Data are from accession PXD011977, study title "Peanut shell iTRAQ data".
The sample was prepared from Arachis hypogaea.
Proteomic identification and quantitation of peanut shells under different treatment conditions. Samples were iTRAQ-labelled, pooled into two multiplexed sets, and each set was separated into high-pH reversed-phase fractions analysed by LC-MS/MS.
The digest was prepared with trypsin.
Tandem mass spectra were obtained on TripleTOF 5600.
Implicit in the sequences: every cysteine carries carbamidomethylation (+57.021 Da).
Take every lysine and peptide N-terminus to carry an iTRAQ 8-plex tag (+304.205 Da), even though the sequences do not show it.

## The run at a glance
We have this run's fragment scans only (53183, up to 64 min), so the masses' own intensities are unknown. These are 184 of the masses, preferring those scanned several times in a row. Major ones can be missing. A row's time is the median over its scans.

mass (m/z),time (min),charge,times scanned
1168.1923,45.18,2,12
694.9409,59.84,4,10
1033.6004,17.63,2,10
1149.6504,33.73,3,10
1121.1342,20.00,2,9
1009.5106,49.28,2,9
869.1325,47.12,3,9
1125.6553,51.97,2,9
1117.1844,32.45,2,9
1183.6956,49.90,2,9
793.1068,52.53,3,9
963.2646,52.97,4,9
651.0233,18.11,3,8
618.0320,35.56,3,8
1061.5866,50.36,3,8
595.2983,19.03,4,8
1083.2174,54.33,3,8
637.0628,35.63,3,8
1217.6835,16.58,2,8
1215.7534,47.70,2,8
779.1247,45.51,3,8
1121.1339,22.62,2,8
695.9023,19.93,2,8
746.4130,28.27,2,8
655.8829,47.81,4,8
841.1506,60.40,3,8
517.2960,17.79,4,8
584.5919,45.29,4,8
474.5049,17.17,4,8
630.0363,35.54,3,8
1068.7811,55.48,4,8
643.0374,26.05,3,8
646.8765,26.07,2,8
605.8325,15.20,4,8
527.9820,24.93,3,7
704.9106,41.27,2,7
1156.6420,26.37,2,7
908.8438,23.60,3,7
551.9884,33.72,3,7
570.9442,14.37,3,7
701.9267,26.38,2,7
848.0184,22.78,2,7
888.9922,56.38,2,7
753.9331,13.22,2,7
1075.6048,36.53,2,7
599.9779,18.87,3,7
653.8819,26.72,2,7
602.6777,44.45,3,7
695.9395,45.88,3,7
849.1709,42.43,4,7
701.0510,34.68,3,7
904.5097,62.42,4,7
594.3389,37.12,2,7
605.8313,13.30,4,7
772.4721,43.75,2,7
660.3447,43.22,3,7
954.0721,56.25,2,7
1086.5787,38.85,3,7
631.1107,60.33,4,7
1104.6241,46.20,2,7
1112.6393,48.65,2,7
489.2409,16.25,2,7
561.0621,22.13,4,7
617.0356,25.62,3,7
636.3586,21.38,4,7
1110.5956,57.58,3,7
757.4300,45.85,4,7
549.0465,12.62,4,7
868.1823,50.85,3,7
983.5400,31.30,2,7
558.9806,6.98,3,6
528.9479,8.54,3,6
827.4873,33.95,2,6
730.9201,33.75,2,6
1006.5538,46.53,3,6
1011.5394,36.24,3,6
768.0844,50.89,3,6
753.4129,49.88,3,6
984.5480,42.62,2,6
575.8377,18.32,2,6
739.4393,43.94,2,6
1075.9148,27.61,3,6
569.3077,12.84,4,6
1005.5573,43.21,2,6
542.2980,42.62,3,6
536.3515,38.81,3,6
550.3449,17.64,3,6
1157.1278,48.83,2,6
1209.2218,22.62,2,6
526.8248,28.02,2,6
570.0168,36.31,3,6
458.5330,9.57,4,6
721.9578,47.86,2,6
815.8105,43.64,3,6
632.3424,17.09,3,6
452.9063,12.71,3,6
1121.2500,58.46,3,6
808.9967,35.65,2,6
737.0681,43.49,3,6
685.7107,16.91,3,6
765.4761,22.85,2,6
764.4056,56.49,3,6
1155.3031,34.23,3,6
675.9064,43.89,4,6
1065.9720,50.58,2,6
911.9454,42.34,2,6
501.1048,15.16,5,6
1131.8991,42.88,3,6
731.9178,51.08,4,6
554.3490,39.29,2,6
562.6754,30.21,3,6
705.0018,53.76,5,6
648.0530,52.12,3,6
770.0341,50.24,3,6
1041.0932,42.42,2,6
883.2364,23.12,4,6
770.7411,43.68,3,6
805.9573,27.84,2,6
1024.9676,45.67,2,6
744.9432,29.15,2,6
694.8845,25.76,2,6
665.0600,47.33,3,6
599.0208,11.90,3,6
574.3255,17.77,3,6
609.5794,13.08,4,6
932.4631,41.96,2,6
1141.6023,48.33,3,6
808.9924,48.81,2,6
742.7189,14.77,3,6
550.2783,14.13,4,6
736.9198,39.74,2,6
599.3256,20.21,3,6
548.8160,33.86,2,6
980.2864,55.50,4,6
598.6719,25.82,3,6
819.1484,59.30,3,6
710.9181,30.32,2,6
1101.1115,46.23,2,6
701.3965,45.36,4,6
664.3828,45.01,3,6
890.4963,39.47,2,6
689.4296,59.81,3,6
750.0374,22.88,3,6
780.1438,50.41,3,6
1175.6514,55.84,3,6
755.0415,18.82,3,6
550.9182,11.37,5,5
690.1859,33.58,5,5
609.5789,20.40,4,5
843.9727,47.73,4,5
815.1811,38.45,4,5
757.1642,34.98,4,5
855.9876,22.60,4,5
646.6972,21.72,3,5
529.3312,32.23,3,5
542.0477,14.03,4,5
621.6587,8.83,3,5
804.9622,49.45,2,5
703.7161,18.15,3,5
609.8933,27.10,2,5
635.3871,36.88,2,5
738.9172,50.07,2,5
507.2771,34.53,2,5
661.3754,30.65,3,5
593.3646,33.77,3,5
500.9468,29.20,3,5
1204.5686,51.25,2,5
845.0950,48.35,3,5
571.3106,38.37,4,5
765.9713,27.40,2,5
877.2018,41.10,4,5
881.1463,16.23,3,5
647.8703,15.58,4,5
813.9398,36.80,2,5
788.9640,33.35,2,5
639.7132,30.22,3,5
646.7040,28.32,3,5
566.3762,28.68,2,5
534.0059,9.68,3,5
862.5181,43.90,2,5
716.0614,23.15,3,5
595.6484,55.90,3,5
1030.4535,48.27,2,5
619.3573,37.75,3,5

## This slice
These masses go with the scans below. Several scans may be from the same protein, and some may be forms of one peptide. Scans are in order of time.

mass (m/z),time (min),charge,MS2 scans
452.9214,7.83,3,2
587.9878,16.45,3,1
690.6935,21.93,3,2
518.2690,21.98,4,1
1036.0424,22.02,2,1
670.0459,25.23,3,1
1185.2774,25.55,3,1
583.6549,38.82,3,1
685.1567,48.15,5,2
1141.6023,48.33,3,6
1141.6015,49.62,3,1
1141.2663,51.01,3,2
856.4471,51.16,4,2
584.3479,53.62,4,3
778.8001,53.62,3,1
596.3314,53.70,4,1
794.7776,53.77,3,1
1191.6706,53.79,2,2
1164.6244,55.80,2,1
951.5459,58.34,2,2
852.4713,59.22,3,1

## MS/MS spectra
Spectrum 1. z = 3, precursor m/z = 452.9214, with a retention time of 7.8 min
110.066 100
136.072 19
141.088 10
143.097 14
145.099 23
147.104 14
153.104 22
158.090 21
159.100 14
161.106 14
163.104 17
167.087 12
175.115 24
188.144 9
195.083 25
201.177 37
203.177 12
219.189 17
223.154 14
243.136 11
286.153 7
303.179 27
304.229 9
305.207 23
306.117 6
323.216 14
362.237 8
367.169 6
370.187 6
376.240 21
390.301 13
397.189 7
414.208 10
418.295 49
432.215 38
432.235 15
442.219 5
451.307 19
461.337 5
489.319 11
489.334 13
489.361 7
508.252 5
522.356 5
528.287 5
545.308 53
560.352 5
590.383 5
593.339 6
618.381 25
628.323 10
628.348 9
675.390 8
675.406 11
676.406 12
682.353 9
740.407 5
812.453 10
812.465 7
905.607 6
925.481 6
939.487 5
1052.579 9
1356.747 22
Annotated peaks:
ion	m/z
y5	545.308
b1	418.295
y4	432.215
y3	303.179
b3	618.381
prec	1356.747
y1-NH3	158.090
a1	390.301
b2	489.334
y4-H2O	414.208
b5	812.453
y6	682.353
b4	675.390
y3-NH3	286.153
a3	590.383
y5-NH3	528.287
a2	461.337
Best candidate: LAEGHIEAGR 99%

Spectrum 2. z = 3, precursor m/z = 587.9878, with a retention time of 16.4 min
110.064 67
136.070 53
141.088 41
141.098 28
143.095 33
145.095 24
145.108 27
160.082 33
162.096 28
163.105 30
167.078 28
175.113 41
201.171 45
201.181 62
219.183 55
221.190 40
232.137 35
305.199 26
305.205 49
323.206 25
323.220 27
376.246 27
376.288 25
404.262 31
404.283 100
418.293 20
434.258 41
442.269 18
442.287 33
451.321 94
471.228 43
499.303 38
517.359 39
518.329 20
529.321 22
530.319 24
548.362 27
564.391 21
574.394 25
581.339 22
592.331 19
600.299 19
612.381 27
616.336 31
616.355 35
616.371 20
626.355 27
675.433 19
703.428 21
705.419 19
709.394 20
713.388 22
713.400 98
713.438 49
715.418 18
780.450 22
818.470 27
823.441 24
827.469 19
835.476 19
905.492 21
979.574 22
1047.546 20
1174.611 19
Annotated peaks:
ion	m/z
b1	404.283
b2	517.359
y2	232.137
y6	616.336
b5	818.470
a1	376.288
b3	574.394
y7	713.388
b4	703.428
b7	1047.546
a4	675.433
y4	442.269
Best candidate: VLGEDDNPSSPIGR as its M+2 isotope 95% or VLGEDDN(+0.98)PSSPIGR as its M+1 isotope 5%

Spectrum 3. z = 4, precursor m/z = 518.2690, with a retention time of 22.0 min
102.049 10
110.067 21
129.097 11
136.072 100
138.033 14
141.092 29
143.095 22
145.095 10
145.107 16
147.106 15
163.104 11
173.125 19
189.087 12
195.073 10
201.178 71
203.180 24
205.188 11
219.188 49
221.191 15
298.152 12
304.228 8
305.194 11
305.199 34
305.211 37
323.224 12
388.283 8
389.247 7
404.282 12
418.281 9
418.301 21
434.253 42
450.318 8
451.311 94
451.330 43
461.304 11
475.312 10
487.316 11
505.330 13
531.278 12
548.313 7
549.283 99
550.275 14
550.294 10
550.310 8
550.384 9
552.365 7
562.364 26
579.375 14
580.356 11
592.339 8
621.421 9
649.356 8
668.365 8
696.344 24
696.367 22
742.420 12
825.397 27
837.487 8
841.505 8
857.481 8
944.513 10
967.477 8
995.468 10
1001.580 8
Annotated peaks:
ion	m/z
b2	549.283
y1	451.311
b1	434.253
intact tag	305.211
b4	825.397
b3	696.344
y2	579.375
b2-H2O	531.278
b6-H2O	995.468
y5	944.513
a3	668.365
y4	857.481
Best candidate: EDFETSLSDYQK 99%

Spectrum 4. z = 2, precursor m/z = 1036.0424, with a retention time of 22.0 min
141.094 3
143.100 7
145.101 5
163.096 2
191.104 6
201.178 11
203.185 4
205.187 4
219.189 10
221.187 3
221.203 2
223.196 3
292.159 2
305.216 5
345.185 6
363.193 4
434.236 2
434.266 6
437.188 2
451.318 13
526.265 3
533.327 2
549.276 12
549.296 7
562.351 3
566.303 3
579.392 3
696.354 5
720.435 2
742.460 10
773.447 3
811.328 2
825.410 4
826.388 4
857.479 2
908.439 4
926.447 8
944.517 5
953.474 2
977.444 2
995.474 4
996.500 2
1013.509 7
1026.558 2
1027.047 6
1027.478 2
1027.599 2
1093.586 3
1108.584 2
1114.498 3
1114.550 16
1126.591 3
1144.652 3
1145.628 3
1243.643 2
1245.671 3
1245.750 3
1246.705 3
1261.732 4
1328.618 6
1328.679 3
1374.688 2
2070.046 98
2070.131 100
Annotated peaks:
ion	m/z
y1	451.318
b2	549.276
b5	926.447
b1	434.266
b9	1328.618
b3	696.354
y5	944.517
intact tag	305.216
b4	825.410
b6-H2O	995.474
b5-H2O	908.439
y7-H2O	1126.591
y2-NH3	562.351
y8	1245.671
y9	1374.688
y4	857.479
Best candidate: EDFETSLSDYQK as its M+1 isotope 90%

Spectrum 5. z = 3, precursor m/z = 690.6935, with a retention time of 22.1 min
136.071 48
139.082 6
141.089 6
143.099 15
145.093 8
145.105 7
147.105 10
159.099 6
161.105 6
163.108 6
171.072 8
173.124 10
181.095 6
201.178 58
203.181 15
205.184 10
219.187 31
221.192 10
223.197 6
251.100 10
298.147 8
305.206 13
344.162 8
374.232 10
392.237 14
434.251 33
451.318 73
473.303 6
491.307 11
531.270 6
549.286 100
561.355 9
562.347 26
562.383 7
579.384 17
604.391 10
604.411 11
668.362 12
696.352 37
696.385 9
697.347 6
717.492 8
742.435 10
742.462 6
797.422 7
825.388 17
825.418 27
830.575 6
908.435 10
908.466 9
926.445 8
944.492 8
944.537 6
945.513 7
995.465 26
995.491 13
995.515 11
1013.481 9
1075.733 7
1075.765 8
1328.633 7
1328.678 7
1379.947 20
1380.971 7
The same neutral mass as scan 3, in a different charge state and at about the same time. Shared peaks include that scan's b1, b2, b3, b4, y1, y2 and y5.
Annotated peaks:
ion	m/z
b2	549.286
y1	451.318
b3	696.352
b1	434.251
b6-H2O	995.465
y2-NH3	562.347
y2	579.384
b4	825.388
a3	668.362
b5-H2O	908.435
y3	742.435
b6	1013.481
b5	926.445
y5	944.492
b9	1328.633
b2-H2O	531.270
Best candidate: EDFETSLSDYQK 99%

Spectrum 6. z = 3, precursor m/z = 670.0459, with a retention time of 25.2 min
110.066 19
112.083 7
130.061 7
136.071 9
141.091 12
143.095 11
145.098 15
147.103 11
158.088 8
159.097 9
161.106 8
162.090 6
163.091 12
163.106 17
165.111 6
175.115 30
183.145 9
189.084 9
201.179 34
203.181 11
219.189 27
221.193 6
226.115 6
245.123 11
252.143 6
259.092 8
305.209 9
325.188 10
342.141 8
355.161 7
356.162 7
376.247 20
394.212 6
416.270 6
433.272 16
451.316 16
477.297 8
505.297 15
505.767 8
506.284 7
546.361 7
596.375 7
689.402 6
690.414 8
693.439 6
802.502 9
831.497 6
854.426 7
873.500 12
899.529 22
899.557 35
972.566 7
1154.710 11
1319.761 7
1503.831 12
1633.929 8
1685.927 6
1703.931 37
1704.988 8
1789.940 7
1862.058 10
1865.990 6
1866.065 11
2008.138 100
Annotated peaks:
ion	m/z
prec	2008.138
y8	899.529
b1	376.247
b2	505.297
y13	1503.831
y10	1154.710
y2-NH3	245.123
b6++	505.767
a2	477.297
b5	854.426
y6	689.402
Best candidate: AEFSDRVPINSIISR 90%

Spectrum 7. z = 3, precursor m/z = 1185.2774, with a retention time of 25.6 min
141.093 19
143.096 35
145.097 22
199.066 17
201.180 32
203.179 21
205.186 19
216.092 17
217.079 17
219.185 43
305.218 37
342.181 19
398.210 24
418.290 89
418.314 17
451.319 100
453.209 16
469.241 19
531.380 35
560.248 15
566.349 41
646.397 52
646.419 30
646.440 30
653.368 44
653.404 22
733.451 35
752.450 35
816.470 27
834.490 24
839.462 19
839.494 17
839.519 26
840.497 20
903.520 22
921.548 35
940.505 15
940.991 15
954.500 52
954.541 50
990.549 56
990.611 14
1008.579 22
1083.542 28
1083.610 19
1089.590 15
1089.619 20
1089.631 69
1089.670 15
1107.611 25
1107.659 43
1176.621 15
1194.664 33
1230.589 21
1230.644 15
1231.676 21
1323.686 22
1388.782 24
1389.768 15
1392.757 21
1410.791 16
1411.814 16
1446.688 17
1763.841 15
Annotated peaks:
ion	m/z
y1	451.319
b1	418.290
b7-H2O	990.549
b3	646.397
y3	653.368
y2	566.349
b4	733.451
b2	531.380
y4	752.450
b9	1194.664
b5-H2O	816.470
b8	1107.611
b5	834.490
b10	1323.686
b6-H2O	903.520
b8-H2O	1089.619
y5	839.462
b9-H2O	1176.621
b14-NH3	1763.841
Best candidate: ILDSTSSVSESQQNVQTSEFENSVSDK 99%

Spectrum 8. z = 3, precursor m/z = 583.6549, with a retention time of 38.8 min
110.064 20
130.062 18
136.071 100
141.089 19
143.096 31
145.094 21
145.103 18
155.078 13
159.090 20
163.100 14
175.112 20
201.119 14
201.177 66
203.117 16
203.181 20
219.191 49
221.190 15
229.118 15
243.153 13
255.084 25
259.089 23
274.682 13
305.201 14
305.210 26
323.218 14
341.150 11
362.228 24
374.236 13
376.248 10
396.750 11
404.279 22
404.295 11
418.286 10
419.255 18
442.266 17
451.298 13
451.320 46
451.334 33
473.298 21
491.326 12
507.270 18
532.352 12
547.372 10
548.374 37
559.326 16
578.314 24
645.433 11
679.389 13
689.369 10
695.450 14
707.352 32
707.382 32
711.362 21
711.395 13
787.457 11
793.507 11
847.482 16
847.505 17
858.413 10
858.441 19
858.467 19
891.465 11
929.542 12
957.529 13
Annotated peaks:
ion	m/z
b4	707.352
b3	578.314
y8	858.467
y5	559.326
b6	891.465
Best candidate: SADEIAAVEEAIAR 90%

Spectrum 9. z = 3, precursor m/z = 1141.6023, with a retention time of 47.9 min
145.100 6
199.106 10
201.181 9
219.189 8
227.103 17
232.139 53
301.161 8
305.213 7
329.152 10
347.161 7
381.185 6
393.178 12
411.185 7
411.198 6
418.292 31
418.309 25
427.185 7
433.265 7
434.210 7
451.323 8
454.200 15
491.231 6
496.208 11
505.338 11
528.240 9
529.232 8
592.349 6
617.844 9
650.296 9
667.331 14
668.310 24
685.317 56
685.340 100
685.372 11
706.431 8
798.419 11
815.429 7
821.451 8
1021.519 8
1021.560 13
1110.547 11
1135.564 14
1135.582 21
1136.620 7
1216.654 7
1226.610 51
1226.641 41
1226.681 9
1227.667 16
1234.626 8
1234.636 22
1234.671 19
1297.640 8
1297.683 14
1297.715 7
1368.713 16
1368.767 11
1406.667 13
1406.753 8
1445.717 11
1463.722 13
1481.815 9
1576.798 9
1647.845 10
Annotated peaks:
ion	m/z
y7	685.317
y2	232.139
y12	1226.610
b1	418.292
y7-NH3	668.310
b9	1234.636
y23-H2O++	1135.582
b8	1135.564
b12	1463.722
b11	1406.667
y8	798.419
b12-H2O	1445.717
b2	505.338
b14	1647.845
b13	1576.798
y13	1297.640
b7	1021.519
intact tag	305.213
y3	347.161
b3	592.349
Best candidate: ISSNNSNNVGDGLAFFIAAPETTIPPGSN(+0.98)GR 98%

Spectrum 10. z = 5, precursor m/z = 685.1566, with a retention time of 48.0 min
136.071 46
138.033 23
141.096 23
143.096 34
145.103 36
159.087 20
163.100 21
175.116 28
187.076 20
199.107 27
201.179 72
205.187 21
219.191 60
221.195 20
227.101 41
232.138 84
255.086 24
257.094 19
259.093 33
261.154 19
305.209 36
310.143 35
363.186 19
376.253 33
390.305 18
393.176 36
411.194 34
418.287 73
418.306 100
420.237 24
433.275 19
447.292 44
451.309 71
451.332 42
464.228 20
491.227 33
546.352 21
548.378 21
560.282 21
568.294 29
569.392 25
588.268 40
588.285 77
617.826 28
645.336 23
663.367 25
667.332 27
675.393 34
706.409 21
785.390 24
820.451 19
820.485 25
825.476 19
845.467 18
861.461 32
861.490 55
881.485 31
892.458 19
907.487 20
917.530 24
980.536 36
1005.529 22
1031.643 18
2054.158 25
Annotated peaks:
ion	m/z
y2	232.138
y1	175.116
b4	706.409
b6	907.487
b5	820.451
a1	390.305
Best candidate: ISSNNSNNVGDGLAFFIAAPETTIPPGSNGR 60%

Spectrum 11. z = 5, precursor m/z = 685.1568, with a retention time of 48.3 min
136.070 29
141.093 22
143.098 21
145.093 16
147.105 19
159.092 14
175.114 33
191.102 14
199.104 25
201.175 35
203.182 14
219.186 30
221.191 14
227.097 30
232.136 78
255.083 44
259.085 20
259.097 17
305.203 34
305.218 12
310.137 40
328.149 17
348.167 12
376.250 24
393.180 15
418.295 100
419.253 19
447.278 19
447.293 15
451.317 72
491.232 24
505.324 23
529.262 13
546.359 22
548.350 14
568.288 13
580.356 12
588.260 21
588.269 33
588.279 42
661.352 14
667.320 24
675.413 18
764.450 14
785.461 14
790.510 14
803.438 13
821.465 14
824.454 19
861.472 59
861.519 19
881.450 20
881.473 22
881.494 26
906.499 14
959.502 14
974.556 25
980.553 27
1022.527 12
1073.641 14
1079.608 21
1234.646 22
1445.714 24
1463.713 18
Against scan 9, this peptide measures about 1.04 Da lighter. Recurring here: that scan's b1, b9, b12 and y2.
Annotated peaks:
ion	m/z
b1	418.295
y2	232.136
b12-H2O	1445.714
y7-NH3	667.320
b2	505.324
b9	1234.646
y9-NH3	881.450
b12	1463.713
Best candidate: ISSNNSNNVGDGLAFFIAAPETTIPPGSNGR 60%

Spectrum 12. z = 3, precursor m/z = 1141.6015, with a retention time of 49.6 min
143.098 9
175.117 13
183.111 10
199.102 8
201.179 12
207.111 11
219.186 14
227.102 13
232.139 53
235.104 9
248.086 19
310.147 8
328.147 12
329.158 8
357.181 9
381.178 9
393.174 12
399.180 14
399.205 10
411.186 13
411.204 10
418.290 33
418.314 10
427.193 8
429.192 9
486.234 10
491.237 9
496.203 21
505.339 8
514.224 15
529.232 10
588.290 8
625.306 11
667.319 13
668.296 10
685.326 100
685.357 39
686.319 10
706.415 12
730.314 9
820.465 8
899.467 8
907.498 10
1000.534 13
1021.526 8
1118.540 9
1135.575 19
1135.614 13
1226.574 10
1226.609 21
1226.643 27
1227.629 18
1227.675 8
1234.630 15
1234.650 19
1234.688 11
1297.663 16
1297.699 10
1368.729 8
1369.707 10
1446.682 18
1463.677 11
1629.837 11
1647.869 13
Same precursor as scan 9, but 2 min later. The peaks in common include scan 9's b2, b7, b8, b9, y2, y7, y12 and y13.
Annotated peaks:
ion	m/z
y7	685.326
y2	232.139
b1	418.290
y12	1226.609
b8	1135.575
b12-NH3	1446.682
y13	1297.663
b9	1234.630
y7-H2O	667.319
int(PE)	227.102
y1	175.117
b4	706.415
b12	1463.677
b14-H2O	1629.837
y7-NH3	668.296
b8-NH3	1118.540
int(DGLA)	357.181
y3-H2O	329.158
b2	505.339
b7	1021.526
y9	899.467
Best candidate: ISSNNSNNVGDGLAFFIAAPETTIPPGSN(+0.98)GR 85%

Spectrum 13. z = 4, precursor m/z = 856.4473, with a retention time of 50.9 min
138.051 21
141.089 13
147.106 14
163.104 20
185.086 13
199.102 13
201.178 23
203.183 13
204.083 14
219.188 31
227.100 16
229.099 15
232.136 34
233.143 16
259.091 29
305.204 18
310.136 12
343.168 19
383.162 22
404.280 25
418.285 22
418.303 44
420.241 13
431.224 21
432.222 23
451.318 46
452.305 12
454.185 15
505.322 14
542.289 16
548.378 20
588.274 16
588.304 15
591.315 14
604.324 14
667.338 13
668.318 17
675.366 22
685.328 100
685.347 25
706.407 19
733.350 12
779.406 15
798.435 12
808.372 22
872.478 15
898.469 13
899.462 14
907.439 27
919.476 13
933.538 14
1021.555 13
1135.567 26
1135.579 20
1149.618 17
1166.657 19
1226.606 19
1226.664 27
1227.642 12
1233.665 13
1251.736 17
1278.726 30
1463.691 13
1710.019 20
The same neutral mass as scan 12, at another charge. The peaks in common include that scan's b4, b8, b12, y2, y7, y9 and y12.
Annotated peaks:
ion	m/z
y7	685.328
b1	418.303
y2	232.136
b8	1135.567
y23-H2O++	1135.579
y7++	343.168
y12	1226.606
b4	706.407
y6	588.274
b2	505.322
y9	899.462
b12	1463.691
Best candidate: ISSNNSNNVGDGLAFFIAAPETTIPPGSN(+0.98)GR 80%

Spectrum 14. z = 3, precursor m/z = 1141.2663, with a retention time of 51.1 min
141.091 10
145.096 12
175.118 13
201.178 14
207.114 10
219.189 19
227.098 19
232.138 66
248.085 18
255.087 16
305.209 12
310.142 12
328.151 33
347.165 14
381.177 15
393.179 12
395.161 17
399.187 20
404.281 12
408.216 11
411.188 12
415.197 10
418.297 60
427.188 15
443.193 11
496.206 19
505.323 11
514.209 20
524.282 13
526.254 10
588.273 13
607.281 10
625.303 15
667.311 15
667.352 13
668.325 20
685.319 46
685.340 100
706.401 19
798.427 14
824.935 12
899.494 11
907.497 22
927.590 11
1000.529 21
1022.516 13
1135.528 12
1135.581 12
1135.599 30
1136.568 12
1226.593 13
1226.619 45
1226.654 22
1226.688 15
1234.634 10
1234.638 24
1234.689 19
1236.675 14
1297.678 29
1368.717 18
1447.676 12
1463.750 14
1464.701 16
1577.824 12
Relative to scan 12, this peptide measures about 1.01 Da lighter. Shared peaks include that scan's b1, b4, b8, b9, y1 and y2.
Annotated peaks:
ion	m/z
y2	232.138
b1	418.297
int(PET)	328.151
b6	907.497
int(APET)	399.187
b4	706.401
y7-NH3	667.311
y15-NH3	1463.750
y1	175.118
int(PET-H2O)	310.142
b8	1135.581
b2	505.323
y4-H2O	415.197
b9	1234.634
Best candidate: ISSNNSNNVGDGLAFFIAAPETTIPPGSNGR 90%

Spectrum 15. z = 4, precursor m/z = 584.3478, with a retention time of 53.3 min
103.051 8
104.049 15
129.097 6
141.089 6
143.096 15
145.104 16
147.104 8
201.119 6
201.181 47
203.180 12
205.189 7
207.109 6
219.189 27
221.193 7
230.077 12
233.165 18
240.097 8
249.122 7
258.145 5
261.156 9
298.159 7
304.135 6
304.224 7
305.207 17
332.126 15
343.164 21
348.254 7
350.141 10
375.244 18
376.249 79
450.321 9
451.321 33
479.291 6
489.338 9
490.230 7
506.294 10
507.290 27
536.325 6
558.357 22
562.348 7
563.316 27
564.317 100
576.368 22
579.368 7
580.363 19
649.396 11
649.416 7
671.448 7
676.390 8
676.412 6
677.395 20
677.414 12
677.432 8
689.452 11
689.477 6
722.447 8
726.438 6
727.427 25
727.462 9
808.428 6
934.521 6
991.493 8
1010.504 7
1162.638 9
Annotated peaks:
ion	m/z
b1	376.249
y1	451.321
b3-H2O	558.357
b3	576.368
b4	689.452
y7	1162.638
b2	489.338
y3	722.447
b4-H2O	671.448
a1	348.254
y5	934.521
Best candidate: ALSILEQLVEPDDRK 99%

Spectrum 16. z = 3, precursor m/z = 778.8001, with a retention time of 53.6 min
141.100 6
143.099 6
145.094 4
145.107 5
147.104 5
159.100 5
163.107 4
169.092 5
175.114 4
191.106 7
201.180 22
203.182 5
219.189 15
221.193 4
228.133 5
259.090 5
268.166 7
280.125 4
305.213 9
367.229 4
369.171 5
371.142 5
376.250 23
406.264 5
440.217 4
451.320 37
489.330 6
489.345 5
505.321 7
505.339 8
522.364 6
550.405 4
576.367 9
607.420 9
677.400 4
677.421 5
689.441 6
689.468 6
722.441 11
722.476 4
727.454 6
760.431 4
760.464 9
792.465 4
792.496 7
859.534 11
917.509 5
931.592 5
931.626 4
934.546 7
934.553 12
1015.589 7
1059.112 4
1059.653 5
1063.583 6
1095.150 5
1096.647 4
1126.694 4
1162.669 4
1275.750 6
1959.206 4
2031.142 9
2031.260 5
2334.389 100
Same neutral mass as scan 15, in a different charge state and at about the same time. The peaks in common include scan 15's b1, b2, b3, b4, y1 and y3.
Annotated peaks:
ion	m/z
y1	451.320
b1	376.250
y3	722.441
intact tag	305.213
y2	607.420
b3	576.367
b2	489.330
b4	689.441
y6	1063.583
b7	1059.653
y5-NH3	917.509
b6	931.592
Best candidate: ALSILEQLVEPDDRK 99%

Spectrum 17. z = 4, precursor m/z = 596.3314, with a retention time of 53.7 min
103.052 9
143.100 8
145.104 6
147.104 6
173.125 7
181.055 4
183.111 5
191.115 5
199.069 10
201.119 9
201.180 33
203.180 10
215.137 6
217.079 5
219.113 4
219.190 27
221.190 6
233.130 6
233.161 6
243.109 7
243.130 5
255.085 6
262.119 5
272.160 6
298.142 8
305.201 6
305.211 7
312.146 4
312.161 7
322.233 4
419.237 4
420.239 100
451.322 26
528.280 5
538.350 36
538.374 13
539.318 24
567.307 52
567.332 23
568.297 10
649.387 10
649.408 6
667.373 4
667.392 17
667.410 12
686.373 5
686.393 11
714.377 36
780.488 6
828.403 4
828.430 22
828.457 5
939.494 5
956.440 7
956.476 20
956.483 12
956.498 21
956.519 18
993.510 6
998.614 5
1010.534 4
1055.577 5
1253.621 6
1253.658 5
Annotated peaks:
ion	m/z
b1	420.239
b2	567.307
y2	538.350
b3	714.377
y1	451.322
a2	539.318
b4	828.430
b5	956.476
y3	667.392
y3-H2O	649.387
int(NQ)	243.109
intact tag	305.211
y4	780.488
int(SLA)	272.160
b8-H2O	1253.621
int(FN)	262.119
a3	686.373
int(AF)	219.113
Best candidate: DFFNQVESLAFLESK 99%

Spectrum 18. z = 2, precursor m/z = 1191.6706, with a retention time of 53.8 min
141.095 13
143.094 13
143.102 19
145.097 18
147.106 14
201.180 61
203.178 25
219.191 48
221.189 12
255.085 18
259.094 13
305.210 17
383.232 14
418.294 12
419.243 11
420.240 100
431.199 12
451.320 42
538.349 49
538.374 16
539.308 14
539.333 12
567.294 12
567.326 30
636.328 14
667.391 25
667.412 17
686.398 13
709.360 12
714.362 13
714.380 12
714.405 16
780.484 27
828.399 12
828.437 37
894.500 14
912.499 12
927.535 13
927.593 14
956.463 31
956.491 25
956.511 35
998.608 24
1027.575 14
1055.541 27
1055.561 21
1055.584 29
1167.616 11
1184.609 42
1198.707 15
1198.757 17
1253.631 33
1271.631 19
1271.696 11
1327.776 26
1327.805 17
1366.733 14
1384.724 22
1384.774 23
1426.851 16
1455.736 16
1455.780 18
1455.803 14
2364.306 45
The same neutral mass as scan 17, at another charge and at about the same time. The peaks in common include scan 17's b1, b3, b5, y1, y2, y3 and y4.
Annotated peaks:
ion	m/z
b1	420.240
y2	538.349
b7	1184.609
y1	451.320
b8-H2O	1253.631
y4	780.484
b6	1055.541
b5	956.491
y3	667.391
b9	1384.724
b8	1271.631
b10	1455.736
y8	1198.707
a2	539.308
y5	927.535
b3	714.380
Best candidate: DFFNQVESLAFLESK 99%

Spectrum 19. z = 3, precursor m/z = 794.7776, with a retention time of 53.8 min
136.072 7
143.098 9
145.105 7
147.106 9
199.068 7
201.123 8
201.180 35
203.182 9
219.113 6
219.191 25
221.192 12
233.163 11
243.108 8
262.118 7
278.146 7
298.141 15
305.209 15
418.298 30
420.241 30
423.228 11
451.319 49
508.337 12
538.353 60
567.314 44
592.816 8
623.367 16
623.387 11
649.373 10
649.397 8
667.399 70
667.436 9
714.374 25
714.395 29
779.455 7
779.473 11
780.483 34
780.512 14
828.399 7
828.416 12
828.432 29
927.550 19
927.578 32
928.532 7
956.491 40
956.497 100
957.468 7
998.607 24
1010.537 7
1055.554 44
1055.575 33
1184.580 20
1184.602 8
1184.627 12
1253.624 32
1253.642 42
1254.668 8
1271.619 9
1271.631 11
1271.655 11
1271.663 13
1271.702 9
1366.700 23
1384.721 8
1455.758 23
The same neutral mass as scan 17, in a different charge state and at about the same time. Recurring here: that scan's b2, b3, b4, b5, y1, y2, y3 and y4.
Annotated peaks:
ion	m/z
y3	667.399
y2	538.353
y1	451.319
b2	567.314
b6	1055.554
b5	956.491
y4	780.483
b8-H2O	1253.624
b1	420.241
b3	714.374
b9-H2O	1366.700
b10	1455.758
b7	1184.580
y5	927.550
b4	828.416
y3-H2O	649.373
b8	1271.619
int(NQ)	243.108
b9	1384.721
int(SL)	201.123
int(FN)	262.118
int(AF)	219.113
Best candidate: DFFNQVESLAFLESK 99%

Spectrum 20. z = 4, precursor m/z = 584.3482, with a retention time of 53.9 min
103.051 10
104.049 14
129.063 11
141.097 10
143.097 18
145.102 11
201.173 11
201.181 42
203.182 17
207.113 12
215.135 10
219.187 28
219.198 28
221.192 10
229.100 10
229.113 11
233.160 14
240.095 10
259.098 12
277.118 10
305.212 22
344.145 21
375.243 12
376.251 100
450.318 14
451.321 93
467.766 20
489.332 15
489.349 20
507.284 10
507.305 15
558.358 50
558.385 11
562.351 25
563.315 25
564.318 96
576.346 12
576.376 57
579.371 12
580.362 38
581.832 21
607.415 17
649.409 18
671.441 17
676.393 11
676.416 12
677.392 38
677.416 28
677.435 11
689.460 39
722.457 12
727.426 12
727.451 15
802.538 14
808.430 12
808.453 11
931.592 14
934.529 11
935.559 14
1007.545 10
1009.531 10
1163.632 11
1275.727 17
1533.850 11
Same precursor as scan 15. Shared peaks include scan 15's b1, b2, b3, b4, y1, y3 and y5.
Annotated peaks:
ion	m/z
b1	376.251
y1	451.321
b3	576.376
b3-H2O	558.358
b4	689.460
intact tag	305.212
y7++	581.832
y5++	467.766
b4-H2O	671.441
y2	607.415
y8	1275.727
b2	489.332
b5	802.538
b6	931.592
y3	722.457
y5	934.529
Best candidate: ALSILEQLVEPDDRK 99%

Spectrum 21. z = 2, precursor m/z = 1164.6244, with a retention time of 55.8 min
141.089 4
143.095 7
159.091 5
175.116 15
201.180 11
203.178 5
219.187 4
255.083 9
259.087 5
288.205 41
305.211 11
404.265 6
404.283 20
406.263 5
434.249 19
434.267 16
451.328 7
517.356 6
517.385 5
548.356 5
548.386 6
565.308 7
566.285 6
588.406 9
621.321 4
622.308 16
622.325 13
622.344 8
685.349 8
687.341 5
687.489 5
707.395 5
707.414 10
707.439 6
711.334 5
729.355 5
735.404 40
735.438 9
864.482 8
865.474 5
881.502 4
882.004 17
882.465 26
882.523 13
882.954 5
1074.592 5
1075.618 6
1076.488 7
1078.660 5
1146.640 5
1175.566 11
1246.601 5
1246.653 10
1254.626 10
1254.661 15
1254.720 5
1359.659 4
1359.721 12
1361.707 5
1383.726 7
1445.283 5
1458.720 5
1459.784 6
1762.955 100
Annotated peaks:
ion	m/z
y2	288.205
b4	735.404
y14++	882.465
b1	434.249
y1	175.116
b3	622.325
a4	707.414
y9	1254.626
b2	565.308
y6	865.474
int(PLEPYE)	729.355
b7	1074.592
imm W	159.091
a1	406.263
Best candidate: EMGLPLEPYEWYLDLR 99%

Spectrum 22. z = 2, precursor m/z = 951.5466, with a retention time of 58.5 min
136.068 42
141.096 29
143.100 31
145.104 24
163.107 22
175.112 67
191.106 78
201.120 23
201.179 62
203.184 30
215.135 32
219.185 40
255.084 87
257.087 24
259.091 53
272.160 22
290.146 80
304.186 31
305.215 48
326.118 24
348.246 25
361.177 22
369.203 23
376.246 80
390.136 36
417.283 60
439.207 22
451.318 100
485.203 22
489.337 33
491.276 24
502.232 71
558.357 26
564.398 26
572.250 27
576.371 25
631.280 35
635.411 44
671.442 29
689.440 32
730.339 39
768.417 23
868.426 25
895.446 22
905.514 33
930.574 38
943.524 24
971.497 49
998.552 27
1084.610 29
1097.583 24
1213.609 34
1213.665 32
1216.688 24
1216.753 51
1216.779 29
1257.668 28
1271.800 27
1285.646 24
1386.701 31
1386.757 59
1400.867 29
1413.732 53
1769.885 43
Relative to scan 15, this peptide measures about 432.28 Da lighter. Shared peaks include that scan's b1, b2, b3 and b4. Shifted by that mass: that scan's y5 to 502.232 (y4 here), y7 to 730.339 (y6 here).
Annotated peaks:
ion	m/z
y2	290.146
b1	376.246
y4	502.232
y12	1413.732
y8	971.497
intact tag	305.215
y6	730.339
y5	631.280
y10	1213.609
b2	489.337
b4	689.440
b4-H2O	671.442
b10	1400.867
b9	1271.800
b3-H2O	558.357
b3	576.371
y4-NH3	485.203
Best candidate: ALSILEQLVEPDDR 99%

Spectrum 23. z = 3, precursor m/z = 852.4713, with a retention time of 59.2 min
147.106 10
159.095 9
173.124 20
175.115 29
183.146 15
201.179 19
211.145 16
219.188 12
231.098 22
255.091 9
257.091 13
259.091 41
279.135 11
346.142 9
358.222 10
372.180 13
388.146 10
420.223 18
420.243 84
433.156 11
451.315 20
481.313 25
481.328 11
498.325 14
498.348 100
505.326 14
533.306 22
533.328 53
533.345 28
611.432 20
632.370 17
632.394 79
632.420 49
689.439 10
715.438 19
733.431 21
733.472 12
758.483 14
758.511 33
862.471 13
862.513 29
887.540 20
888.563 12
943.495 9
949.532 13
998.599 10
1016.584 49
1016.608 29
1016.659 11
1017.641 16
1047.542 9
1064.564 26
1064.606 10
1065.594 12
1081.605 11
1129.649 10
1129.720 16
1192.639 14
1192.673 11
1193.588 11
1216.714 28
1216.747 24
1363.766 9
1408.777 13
Annotated peaks:
ion	m/z
y4	498.348
b1	420.243
b3	632.394
b2	533.328
y8	1016.584
y10	1216.714
b7	1064.564
y4-NH3	481.313
int(TE)	231.098
b4	733.431
y7	887.540
y5	611.432
b4-H2O	715.438
int(IP)	211.145
a2	505.326
y6	758.483
int(IEE)	372.180
b5	862.471
b6	949.532
int(TESD)	433.156
y9	1129.649
y11	1363.766
Best candidate: DIVTESDQFSIEEFIPLLR 99%

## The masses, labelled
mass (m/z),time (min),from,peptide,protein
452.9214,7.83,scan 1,LAEGHIEAGR,Sec39 domain-containing protein (A0A445CB55)
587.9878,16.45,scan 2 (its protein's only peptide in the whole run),VLGEDDNPSSPIGR as its M+2 isotope,TauD/TfdA-like domain-containing protein (A0A444Y8W7) (rests on one peptide)
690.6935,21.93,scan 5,EDFETSLSDYQK,Tetratricopeptide SHNi-TPR domain-containing protein (A0A444WST1)
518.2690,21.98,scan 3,EDFETSLSDYQK,Tetratricopeptide SHNi-TPR domain-containing protein (A0A444WST1)
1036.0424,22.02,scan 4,EDFETSLSDYQK as its M+1 isotope,Tetratricopeptide SHNi-TPR domain-containing protein (A0A444WST1)
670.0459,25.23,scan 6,AEFSDRVPINSIISR,asparagine--tRNA ligase (A0A444YZE4)
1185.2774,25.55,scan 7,ILDSTSSVSESQQNVQTSEFENSVSDK,Tetratricopeptide SHNi-TPR domain-containing protein (A0A444WST1)
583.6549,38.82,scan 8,SADEIAAVEEAIAR,Sec39 domain-containing protein (A0A445CB55)
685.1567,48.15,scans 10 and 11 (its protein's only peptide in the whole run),ISSNNSNNVGDGLAFFIAAPETTIPPGSNGR (uncertain),"Legume lectin domain-containing protein (A0A445CGB9), if the peptide is right (rests on one peptide)"
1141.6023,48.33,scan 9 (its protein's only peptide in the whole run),ISSNNSNNVGDGLAFFIAAPETTIPPGSN(+0.98)GR,Legume lectin domain-containing protein (A0A445CGB9) (rests on one peptide)
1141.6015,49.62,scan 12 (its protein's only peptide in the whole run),ISSNNSNNVGDGLAFFIAAPETTIPPGSN(+0.98)GR,Legume lectin domain-containing protein (A0A445CGB9) (rests on one peptide)
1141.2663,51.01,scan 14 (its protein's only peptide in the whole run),ISSNNSNNVGDGLAFFIAAPETTIPPGSNGR,Legume lectin domain-containing protein (A0A445CGB9) (rests on one peptide)
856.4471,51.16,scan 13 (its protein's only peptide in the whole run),ISSNNSNNVGDGLAFFIAAPETTIPPGSN(+0.98)GR (uncertain),"Legume lectin domain-containing protein (A0A445CGB9), if the peptide is right (rests on one peptide)"
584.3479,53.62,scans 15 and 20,ALSILEQLVEPDDRK,Tetratricopeptide SHNi-TPR domain-containing protein (A0A444WST1)
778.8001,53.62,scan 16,ALSILEQLVEPDDRK,Tetratricopeptide SHNi-TPR domain-containing protein (A0A444WST1)
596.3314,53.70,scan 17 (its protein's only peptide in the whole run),DFFNQVESLAFLESK,Dolichyl-diphosphooligosaccharide--protein glycosyltransferase subunit 2 (A0A445EFV7) (rests on one peptide)
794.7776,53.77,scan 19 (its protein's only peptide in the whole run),DFFNQVESLAFLESK,Dolichyl-diphosphooligosaccharide--protein glycosyltransferase subunit 2 (A0A445EFV7) (rests on one peptide)
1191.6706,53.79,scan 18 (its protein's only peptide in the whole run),DFFNQVESLAFLESK,Dolichyl-diphosphooligosaccharide--protein glycosyltransferase subunit 2 (A0A445EFV7) (rests on one peptide)
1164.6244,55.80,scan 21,EMGLPLEPYEWYLDLR,asparagine--tRNA ligase (A0A444YZE4)
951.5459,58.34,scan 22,ALSILEQLVEPDDR,Tetratricopeptide SHNi-TPR domain-containing protein (A0A444WST1)
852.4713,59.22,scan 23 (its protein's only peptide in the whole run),DIVTESDQFSIEEFIPLLR,Vacuolar protein 14 C-terminal Fig4-binding domain-containing protein (A0A444ZUB6) (rests on one peptide)

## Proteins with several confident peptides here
- Scans 1 and 8: 2 peptides of Sec39 domain-containing protein (Ahy_A07g034167, A0A445CB55). These scans cover residues 910-919 and 1126-1139 of its 2403 residues.
- Scans 3, 4, 5, 7, 15, 16, 20 and 22: 4 peptides of Tetratricopeptide SHNi-TPR domain-containing protein (Ahy_Scaffold1g106863, A0A444WST1). These scans cover residues 249-275 and 321-347 of its 471 residues.
- Scans 6 and 21: 2 peptides of asparagine--tRNA ligase (Ahy_B05g074639, A0A444YZE4). These scans cover residues 59-73 and 548-563 of its 1074 residues.